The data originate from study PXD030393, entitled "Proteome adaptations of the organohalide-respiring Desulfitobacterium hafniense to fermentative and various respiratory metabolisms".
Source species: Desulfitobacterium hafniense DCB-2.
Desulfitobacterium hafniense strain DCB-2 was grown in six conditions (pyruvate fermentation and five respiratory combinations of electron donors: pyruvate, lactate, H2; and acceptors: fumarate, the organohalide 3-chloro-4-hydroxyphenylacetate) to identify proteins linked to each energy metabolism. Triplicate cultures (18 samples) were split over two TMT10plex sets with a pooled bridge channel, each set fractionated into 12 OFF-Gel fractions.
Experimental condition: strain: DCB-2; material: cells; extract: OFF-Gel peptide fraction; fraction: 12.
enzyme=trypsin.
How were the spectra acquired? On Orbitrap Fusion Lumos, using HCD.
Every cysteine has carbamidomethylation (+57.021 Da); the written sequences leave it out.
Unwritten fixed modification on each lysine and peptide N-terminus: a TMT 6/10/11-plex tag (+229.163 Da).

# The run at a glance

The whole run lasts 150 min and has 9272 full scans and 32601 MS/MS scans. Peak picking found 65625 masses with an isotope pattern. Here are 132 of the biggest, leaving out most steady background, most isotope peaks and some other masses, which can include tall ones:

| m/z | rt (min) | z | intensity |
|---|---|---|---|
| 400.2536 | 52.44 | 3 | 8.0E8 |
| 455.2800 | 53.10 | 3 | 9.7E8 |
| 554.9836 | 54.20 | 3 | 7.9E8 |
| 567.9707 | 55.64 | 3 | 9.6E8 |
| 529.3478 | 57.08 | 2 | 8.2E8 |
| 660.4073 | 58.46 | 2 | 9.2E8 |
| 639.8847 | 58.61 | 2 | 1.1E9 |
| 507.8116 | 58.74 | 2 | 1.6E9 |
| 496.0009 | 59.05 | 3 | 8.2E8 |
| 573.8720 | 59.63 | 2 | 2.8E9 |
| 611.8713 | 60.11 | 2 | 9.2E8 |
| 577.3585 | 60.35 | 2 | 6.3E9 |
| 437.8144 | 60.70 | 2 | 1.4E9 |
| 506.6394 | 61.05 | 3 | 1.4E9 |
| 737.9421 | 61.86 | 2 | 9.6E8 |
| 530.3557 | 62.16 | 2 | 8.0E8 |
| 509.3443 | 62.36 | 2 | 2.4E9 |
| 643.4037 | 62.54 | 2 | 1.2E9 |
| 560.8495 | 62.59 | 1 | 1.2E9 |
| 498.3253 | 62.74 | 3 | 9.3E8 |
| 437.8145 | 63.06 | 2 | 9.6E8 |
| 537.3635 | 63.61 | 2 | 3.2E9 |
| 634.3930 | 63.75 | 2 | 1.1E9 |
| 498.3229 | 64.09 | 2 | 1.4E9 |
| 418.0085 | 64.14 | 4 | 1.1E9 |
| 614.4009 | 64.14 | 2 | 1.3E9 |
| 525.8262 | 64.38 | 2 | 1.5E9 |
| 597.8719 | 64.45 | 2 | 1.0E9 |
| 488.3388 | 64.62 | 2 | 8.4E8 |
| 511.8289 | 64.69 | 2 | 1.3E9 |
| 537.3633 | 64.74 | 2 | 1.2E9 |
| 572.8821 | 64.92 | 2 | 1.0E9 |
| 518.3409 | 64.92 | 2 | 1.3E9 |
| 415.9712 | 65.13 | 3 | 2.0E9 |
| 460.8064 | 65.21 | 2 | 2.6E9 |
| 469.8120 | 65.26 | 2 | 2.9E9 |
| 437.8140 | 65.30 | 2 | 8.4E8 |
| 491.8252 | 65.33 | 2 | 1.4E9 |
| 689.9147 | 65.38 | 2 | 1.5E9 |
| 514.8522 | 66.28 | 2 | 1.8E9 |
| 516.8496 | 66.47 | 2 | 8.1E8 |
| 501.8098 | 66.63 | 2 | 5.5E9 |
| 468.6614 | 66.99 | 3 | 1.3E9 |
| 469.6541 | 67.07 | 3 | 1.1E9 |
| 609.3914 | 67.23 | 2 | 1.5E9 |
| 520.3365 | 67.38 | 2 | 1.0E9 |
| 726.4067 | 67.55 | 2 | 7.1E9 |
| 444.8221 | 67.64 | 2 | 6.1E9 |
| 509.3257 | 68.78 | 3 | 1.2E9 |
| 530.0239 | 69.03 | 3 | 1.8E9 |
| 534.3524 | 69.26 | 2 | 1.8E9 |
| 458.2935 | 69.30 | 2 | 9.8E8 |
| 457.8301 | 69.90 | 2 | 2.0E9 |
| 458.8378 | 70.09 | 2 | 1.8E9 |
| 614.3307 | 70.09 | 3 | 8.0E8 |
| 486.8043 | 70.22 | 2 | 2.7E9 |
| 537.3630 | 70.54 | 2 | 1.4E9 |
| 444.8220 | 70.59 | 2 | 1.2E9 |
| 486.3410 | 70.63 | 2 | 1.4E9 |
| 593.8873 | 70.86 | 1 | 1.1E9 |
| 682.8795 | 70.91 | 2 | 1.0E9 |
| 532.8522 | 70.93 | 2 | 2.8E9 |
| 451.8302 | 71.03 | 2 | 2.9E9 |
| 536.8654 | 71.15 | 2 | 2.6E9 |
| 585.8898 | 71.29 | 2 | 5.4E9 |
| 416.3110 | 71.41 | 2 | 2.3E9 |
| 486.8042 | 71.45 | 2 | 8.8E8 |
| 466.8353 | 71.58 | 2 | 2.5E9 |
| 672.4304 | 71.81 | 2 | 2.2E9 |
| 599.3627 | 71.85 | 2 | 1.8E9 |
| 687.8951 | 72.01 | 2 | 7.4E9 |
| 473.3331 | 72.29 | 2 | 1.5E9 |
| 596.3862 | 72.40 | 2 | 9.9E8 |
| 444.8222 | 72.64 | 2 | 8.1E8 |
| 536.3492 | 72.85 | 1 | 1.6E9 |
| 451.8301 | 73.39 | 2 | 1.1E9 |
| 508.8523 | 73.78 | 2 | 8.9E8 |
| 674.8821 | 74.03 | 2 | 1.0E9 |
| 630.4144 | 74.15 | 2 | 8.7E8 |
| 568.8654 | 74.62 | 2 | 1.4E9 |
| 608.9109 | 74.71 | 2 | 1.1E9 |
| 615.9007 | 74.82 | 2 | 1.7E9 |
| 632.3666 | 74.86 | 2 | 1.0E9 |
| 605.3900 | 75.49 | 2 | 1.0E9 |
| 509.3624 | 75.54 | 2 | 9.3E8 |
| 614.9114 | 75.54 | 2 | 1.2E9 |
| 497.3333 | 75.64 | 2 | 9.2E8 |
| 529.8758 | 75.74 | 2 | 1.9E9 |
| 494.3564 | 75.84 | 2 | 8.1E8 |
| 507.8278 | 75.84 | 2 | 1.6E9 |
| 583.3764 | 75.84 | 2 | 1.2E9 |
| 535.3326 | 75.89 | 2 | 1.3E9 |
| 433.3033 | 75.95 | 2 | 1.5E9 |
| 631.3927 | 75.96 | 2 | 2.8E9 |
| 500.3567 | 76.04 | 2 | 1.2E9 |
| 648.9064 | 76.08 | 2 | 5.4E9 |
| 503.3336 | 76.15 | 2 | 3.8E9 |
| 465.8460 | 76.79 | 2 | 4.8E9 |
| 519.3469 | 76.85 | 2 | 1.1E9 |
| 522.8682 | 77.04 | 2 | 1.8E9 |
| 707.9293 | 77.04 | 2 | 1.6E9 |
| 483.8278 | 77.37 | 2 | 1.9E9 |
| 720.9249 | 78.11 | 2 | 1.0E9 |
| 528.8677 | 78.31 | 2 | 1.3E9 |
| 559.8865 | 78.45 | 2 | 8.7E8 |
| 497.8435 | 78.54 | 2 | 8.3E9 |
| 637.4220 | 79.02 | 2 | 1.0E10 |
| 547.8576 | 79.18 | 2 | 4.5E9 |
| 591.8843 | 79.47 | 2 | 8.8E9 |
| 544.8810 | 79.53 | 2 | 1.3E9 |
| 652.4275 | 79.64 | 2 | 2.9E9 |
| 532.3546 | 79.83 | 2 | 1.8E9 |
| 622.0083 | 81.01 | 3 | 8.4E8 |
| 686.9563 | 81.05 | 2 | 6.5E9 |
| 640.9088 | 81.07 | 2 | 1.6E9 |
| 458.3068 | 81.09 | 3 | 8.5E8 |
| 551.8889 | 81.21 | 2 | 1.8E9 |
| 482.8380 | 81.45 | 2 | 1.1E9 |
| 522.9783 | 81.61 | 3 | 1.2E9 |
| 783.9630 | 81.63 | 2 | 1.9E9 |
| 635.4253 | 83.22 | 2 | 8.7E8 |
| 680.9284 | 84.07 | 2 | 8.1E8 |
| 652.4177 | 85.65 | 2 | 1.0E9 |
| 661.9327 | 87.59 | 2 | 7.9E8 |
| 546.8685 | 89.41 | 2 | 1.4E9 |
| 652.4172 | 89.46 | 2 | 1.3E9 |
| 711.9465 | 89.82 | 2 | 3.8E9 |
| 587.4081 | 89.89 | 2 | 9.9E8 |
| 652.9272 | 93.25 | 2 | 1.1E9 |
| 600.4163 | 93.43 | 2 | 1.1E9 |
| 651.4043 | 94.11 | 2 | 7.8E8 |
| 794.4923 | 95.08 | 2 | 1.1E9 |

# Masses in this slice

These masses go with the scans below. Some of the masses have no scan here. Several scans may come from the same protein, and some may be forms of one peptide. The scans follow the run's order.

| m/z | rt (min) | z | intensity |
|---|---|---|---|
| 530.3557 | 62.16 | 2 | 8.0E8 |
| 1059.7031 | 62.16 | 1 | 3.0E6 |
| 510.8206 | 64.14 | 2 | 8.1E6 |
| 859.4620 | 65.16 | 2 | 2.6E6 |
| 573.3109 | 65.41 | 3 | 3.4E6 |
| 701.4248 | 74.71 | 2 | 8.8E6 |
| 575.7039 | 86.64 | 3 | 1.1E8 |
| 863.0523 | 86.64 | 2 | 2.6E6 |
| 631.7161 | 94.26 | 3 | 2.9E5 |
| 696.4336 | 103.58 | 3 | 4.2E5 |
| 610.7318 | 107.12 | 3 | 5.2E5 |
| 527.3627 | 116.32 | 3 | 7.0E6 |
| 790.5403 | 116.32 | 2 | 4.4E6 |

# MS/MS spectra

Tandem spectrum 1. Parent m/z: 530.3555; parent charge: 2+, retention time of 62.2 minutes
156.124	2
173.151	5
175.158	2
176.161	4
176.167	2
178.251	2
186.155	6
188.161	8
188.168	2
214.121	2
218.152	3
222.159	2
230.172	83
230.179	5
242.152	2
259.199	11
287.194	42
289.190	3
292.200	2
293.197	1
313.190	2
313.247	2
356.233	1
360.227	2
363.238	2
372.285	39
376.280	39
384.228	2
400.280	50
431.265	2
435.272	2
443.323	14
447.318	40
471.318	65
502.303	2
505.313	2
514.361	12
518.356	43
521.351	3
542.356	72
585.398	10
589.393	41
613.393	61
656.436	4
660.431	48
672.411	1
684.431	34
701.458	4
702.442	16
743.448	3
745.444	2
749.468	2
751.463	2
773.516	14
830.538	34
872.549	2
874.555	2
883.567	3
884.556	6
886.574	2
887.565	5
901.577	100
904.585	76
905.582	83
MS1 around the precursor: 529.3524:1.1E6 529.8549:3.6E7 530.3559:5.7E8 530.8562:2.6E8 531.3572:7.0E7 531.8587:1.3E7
First choice: GLAAAAK (almost certain)
Marked peaks: cleaved tag 230.172 | b4 542.356 | b3 471.318 | b5 613.393 | b2 400.280 | y5 660.431 | y3 518.356 | b1 287.194 | y4 589.393 | y2 447.318 | y1 376.280 | a2 372.285 | b6 684.431 | y6 773.516 | a3 443.323 | a4 514.361 | a1 259.199 | a5 585.398 | a6 656.436 | p-H2O 2+ 521.351 | int. AAA 214.121

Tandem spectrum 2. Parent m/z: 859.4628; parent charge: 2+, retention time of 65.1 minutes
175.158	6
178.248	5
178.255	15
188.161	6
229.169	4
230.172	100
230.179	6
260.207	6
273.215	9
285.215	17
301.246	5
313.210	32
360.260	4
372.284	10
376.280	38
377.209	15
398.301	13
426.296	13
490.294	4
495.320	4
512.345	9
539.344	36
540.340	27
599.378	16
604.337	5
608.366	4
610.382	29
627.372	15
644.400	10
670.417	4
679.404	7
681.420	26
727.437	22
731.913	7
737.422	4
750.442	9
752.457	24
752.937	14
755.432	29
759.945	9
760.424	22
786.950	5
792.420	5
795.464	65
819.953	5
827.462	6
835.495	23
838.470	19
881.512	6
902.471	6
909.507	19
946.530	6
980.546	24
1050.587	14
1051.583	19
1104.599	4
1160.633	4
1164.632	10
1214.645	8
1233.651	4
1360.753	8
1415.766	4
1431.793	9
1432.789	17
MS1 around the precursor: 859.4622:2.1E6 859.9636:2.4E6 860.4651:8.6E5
First choice: M[Oxidation]LNSQM[Oxidation]AAAYK (almost certain)
Marked peaks: cleaved tag 230.172 | y1 376.280 | y2 539.344 | b5-CH4SO 755.432 | y3 610.382 | b3-CH4SO 540.340 | y4 681.420 | y5 752.457 | y6-CH4SO 835.495 | b1 377.209 | b4-CH4SO 627.372 | y8-CH4SO 1050.587 | b2-CH4SO 426.296 | y9-CH4SO 1164.632 | p-CH4SO 2+ 827.462 | b6-CH4SO 902.471 | b3 604.337 | b2 490.294

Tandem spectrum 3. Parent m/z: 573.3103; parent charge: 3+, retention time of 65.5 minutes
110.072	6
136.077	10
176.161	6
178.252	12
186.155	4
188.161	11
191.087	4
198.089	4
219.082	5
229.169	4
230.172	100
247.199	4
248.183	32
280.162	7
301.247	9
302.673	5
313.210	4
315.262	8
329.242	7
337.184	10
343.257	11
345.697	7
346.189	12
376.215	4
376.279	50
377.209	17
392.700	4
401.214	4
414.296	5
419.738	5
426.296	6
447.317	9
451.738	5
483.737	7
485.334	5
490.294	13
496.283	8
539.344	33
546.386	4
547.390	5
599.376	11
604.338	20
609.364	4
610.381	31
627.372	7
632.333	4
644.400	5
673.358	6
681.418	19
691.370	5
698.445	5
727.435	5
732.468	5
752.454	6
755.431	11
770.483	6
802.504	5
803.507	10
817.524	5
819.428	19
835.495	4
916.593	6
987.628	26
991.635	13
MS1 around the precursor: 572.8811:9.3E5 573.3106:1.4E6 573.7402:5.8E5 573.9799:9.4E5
Same neutral mass as scan 2, at another charge and at about the same time. Shared peaks include scan 2's b1, b2, b3, y1, y2, y3, y4 and y5.
First choice: M[Oxidation]LNSQM[Oxidation]AAAYK (almost certain)
Marked peaks: cleaved tag 230.172 | y1 376.279 | y2 539.344 | y3 610.381 | b3 604.338 | b5 819.428 | y4 681.418 | b1 377.209 | b2 490.294 | b5-CH4SO 755.431 | immonium Y 136.077 | b4-CH4SO 627.372 | y5 752.454 | b4-H2O 673.358 | b2-CH4SO 426.296 | b4 691.370 | y6-CH4SO 835.495

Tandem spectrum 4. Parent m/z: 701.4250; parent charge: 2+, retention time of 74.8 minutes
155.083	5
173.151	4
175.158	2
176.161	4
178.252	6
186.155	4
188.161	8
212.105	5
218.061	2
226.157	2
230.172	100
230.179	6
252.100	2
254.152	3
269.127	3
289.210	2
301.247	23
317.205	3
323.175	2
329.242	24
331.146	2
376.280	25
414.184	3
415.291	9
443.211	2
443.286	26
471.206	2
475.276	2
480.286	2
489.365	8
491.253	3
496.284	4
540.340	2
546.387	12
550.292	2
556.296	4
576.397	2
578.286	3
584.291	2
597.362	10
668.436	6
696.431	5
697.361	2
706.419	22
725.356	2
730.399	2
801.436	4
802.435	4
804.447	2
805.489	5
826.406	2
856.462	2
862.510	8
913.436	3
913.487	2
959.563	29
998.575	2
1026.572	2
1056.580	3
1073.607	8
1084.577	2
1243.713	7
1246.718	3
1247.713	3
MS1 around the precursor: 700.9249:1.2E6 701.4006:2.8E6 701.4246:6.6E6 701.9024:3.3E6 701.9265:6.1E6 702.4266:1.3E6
First choice: VNPGVCGLK (almost certain)
Marked peaks: cleaved tag 230.172 | y7 959.563 | b2 443.286 | y1 376.280 | b1 329.242 | a1 301.247 | y4 706.419 | y3 546.387 | b4 597.362 | a2 415.291 | y8 1073.607 | y6 862.510 | y2 489.365 | a5 668.436 | int. PG 155.083 | y5 805.489 | b5 696.431 | int. NP 212.105 | int. NPG 269.127 | int. PGV 254.152 | y8-NH3 1056.580 | int. PGVC 414.184 | a8 998.575 | b6 856.462 | b3 540.340 | int. CGL 331.146 | b7 913.487 | y7 2+ 480.286 | int. PGVCG 471.206 | int. PGVCGL 584.291 | int. CG 218.061 | b8 1026.572

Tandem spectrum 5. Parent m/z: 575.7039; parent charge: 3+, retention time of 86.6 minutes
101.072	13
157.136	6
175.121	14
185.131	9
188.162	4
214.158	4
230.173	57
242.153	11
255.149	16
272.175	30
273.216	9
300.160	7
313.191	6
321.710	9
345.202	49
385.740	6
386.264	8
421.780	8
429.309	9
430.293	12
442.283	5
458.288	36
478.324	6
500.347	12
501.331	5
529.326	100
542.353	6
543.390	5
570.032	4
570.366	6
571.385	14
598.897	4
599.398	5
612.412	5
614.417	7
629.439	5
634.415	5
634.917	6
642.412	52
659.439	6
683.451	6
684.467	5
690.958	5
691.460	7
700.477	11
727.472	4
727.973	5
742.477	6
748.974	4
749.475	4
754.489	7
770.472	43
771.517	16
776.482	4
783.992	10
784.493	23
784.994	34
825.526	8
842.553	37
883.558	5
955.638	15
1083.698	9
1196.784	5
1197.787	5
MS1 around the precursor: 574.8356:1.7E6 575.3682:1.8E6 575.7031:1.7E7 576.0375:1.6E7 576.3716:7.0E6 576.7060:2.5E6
First choice: DIALQIAAAKPR (almost certain)
Marked peaks: b3 529.326 | cleaved tag 230.173 | b4 642.412 | b1 345.202 | b5 770.472 | y6 842.553 | b2 458.288 | y2 272.175 | y2-NH3 255.149 | y5 771.517 | y7 955.638 | int. AAAK 571.385 | y1 175.121 | immonium Q 101.072 | a2 430.293 | int. AAK 500.347 | int. LQ 242.153 | y4 700.477 | y8 1083.698 | int. IA 185.131 | int. AK 429.309 | y6 2+ 421.780 | y6-NH3 825.526 | y5 2+ 386.264 | y5-NH3 754.489 | a4 614.417 | y11 2+ isotope 691.460 | y10 2+ isotope 634.917 | int. ALQ 313.191 | p-NH3 3+ isotope 570.366 | y8 2+ 542.353 | int. IA-CO 157.136 | y4-NH3 683.451 | y7 2+ 478.324 | a5 742.477 | b6 883.558 | b10 2+ isotope 727.973 | y10 2+ 634.415 | y9 2+ isotope 599.398 | a3 501.331 | y11 2+ 690.958 | y9 isotope 1197.787 | y3-NH3 612.412 | y3 629.439 | y9 1196.784 | b10 2+ 727.472 | y9 2+ 598.897 | int. LQ-CO 214.158 | p-NH3 3+ 570.032

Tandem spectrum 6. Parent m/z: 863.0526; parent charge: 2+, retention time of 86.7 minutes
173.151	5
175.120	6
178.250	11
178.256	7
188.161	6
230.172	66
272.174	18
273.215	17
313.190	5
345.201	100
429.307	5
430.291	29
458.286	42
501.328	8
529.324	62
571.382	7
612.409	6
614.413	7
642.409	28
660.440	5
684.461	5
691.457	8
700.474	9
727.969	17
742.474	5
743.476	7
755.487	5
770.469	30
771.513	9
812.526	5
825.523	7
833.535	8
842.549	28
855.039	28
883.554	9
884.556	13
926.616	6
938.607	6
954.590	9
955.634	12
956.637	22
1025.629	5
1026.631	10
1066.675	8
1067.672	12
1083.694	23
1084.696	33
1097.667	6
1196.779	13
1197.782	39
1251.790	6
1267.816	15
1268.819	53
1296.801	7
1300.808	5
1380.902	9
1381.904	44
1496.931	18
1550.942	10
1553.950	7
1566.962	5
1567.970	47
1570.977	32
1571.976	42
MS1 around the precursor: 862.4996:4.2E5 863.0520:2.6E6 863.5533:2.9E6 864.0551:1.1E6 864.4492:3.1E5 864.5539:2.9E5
The same neutral mass as scan 5, in a different charge state and at about the same time. Recurring here: that scan's y1, y2, y4, y5, y6, y7, y8 and y9.
First choice: DIALQIAAAKPR (almost certain)
Marked peaks: b1 345.201 | cleaved tag 230.172 | b3 529.324 | b2 458.286 | b5 770.469 | a2 430.291 | y6 842.549 | b4 642.409 | y8 1083.694 | y2 272.174 | y10 1267.816 | y9 1196.779 | y7 955.634 | y4 700.474 | y5 771.513 | y11 1380.902 | b6 883.554 | b7 954.590 | a3 501.328 | y8-NH3 1066.675 | a4 614.413 | int. AAAK 571.382 | y6-NH3 825.523 | y3-NH3 612.409 | y1 175.120 | y7-NH3 938.607 | int. AK 429.307 | int. ALQ 313.190 | b8 1025.629 | a5 742.474

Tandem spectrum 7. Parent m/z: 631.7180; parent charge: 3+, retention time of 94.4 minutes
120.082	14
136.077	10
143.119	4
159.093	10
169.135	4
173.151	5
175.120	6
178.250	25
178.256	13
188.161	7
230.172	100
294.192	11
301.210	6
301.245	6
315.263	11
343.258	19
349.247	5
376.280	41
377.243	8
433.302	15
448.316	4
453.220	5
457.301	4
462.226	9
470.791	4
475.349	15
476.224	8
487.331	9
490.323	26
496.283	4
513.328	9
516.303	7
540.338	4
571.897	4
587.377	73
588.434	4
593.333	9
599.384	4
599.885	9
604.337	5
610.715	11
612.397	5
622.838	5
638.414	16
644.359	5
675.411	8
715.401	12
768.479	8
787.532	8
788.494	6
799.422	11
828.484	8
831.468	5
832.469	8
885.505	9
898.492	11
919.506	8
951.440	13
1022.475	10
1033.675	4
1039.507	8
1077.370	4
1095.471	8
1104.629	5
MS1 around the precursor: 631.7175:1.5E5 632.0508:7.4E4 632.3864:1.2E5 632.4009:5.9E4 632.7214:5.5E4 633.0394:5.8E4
First choice: NTAQALGLGTVYVK (almost certain)
Marked peaks: cleaved tag 230.172 | y1 376.280 | y3 638.414 | y2 475.349 | b5 715.401 | immonium Y 136.077 | b7 885.505 | b6 828.484 | b3 516.303 | b4 644.359

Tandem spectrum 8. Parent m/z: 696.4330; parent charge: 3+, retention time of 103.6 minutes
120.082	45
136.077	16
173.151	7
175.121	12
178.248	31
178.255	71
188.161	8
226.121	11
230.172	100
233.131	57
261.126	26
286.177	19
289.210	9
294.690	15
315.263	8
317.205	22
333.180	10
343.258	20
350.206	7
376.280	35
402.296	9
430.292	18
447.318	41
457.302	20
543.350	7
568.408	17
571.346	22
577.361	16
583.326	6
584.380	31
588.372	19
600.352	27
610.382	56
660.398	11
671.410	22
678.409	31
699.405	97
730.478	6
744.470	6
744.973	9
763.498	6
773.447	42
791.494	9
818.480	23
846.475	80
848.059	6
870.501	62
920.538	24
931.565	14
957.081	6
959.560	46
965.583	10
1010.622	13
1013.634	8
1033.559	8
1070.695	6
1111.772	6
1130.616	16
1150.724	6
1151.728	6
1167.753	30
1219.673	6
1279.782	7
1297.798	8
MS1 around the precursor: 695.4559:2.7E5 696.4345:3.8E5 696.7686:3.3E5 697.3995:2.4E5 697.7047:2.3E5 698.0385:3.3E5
First choice: SLFTLEPLKPQLSR (almost certain)
Marked peaks: cleaved tag 230.172 | immonium F 120.082 | y8 2+ 584.380 | b4 678.409 | y8 1167.753 | y5 600.352 | b6 920.538 | b1 317.205 | b2 430.292 | int. PLK 568.408 | b3 577.361 | y1 175.121 | b4-H2O 660.398 | b9 2+ isotope 744.973 | a1 289.210 | b5 791.494 | a2 402.296 | y8-NH3 isotope 1151.728 | b13 2+ 957.081 | y8-NH3 1150.724 | y7 1070.695 | b9 2+ 744.470 | y5-NH3 583.326 | a5 763.498

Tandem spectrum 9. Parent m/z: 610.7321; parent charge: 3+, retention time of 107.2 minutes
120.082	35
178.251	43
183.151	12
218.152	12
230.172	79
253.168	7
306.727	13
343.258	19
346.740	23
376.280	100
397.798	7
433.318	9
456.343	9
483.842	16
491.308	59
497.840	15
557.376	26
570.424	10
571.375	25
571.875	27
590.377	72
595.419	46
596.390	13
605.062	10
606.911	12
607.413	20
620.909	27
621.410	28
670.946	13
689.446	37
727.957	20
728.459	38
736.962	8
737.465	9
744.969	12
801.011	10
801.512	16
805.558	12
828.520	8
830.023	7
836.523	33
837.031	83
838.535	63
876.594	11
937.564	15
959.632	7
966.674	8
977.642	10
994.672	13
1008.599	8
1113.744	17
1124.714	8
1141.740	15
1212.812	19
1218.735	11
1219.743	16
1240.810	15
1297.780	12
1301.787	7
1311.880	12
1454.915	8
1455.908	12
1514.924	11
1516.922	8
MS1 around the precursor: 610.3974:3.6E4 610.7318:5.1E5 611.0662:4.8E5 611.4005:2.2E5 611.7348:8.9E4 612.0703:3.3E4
First choice: LLRPLATFVVDK (almost certain)
Marked peaks: y1 376.280 | cleaved tag 230.172 | y3 590.377 | y2 491.308 | b3-NH3 595.419 | y4 689.446 | immonium F 120.082 | y5 836.523 | b9 2+ isotope 621.410 | b8 2+ isotope 571.875 | b9 2+ 620.909 | b8 2+ 571.375 | b4-NH3 2+ 346.740 | b11 2+ 727.957 | b1 343.258 | a9 1212.812 | a8 1113.744 | y9 isotope 1219.743 | b7 2+ 497.840 | b8 1141.740 | y6 937.564 | b9 1240.810 | b3 2+ 306.727 | b7 994.672 | b5-NH3 805.558 | b11 isotope 1455.908 | b6-NH3 876.594 | y9 1218.735 | p-NH3 3+ 605.062 | b7-NH3 977.642 | b2 456.343 | b8-NH3 1124.714 | b11 1454.915 | y7 1008.599 | a7 966.674

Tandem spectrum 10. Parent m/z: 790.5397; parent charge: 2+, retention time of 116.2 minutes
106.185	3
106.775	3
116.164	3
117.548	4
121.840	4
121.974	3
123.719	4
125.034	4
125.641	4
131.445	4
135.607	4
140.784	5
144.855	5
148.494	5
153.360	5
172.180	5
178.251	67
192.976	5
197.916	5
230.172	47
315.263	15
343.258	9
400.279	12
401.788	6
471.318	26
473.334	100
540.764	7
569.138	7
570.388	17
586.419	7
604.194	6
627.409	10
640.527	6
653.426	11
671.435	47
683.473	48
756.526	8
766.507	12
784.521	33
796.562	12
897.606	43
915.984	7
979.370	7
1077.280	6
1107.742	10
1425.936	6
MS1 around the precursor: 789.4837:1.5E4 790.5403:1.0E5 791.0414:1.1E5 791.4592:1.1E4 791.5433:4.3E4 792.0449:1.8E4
First choice: IGAVTLLPLPK (almost certain)
Marked peaks: y2 473.334 | y4 683.473 | b5 671.435 | cleaved tag 230.172 | b7 897.606 | b6 784.521 | b3 471.318 | b4 570.388 | a1 315.263 | b6-H2O 766.507 | y5 796.562 | b2 400.279 | b5-H2O 653.426 | b9 1107.742 | b1 343.258 | a6 756.526 | y3 586.419

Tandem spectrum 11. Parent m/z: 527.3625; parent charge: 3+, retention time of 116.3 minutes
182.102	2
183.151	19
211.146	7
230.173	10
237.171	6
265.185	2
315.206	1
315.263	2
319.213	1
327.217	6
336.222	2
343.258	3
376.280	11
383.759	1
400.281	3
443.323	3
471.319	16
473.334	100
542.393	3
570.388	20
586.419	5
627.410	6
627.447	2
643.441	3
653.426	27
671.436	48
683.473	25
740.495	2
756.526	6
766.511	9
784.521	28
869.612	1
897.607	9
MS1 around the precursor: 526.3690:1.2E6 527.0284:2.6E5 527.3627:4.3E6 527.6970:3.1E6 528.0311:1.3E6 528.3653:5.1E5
Same neutral mass as scan 10, at another charge and at about the same time. Shared peaks include that scan's b3, b4, b5, b6, b7, y2, y3 and y4.
First choice: IGAVTLLPLPK (almost certain)
Marked peaks: y2 473.334 | b5 671.436 | b6 784.521 | b5-H2O 653.426 | y4 683.473 | b4 570.388 | int. LP-CO 183.151 | b3 471.319 | y1 376.280 | cleaved tag 230.173 | b7 897.607 | b6-H2O 766.511 | int. LP 211.146 | y2 2+ 237.171 | a6 756.526 | y3 586.419 | b1 343.258 | a4 542.393 | a5 643.441 | b2 400.281 | a3 443.323 | a1 315.263 | a7 869.612

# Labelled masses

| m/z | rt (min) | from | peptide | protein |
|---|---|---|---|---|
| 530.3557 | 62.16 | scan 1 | GLAAAAK | tsf |
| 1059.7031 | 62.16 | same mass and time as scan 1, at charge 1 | GLAAAAK | tsf |
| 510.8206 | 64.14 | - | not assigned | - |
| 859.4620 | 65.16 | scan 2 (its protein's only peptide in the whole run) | M[Oxidation]LNSQM[Oxidation]AAAYK | Flagellar secretion chaperone FliS (B8FTT1) (rests on one peptide) |
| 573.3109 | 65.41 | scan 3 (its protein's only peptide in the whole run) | M[Oxidation]LNSQM[Oxidation]AAAYK | Flagellar secretion chaperone FliS (B8FTT1) (rests on one peptide) |
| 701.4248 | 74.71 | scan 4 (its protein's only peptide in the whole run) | VNPGVCGLK | Uncharacterized protein (B8FPX0) (rests on one peptide) |
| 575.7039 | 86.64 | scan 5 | DIALQIAAAKPR | tsf |
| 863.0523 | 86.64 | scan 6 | DIALQIAAAKPR | tsf |
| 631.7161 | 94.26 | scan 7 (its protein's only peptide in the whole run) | NTAQALGLGTVYVK | Diaminopropionate ammonia-lyase (B8FYR3) (rests on one peptide) |
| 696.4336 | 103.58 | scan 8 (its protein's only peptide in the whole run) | SLFTLEPLKPQLSR | flhB (rests on one peptide) |
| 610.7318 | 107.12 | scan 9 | LLRPLATFVVDK | Glycosyl transferase group 1 (B8FWJ9) |
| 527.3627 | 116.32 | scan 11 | IGAVTLLPLPK | Glycosyl transferase group 1 (B8FWJ9) |
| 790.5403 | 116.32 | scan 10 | IGAVTLLPLPK | Glycosyl transferase group 1 (B8FWJ9) |

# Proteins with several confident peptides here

- Scans 1, 5 and 6: 2 peptides of Elongation factor Ts (tsf, B8FRG4). These scans cover residues 45-51 and 97-108 of its 217 residues.
- Scans 9, 10 and 11: 2 peptides of Glycosyl transferase group 1 (Dhaf_4496, B8FWJ9). These scans cover residues 125-136 and 267-277 of its 374 residues.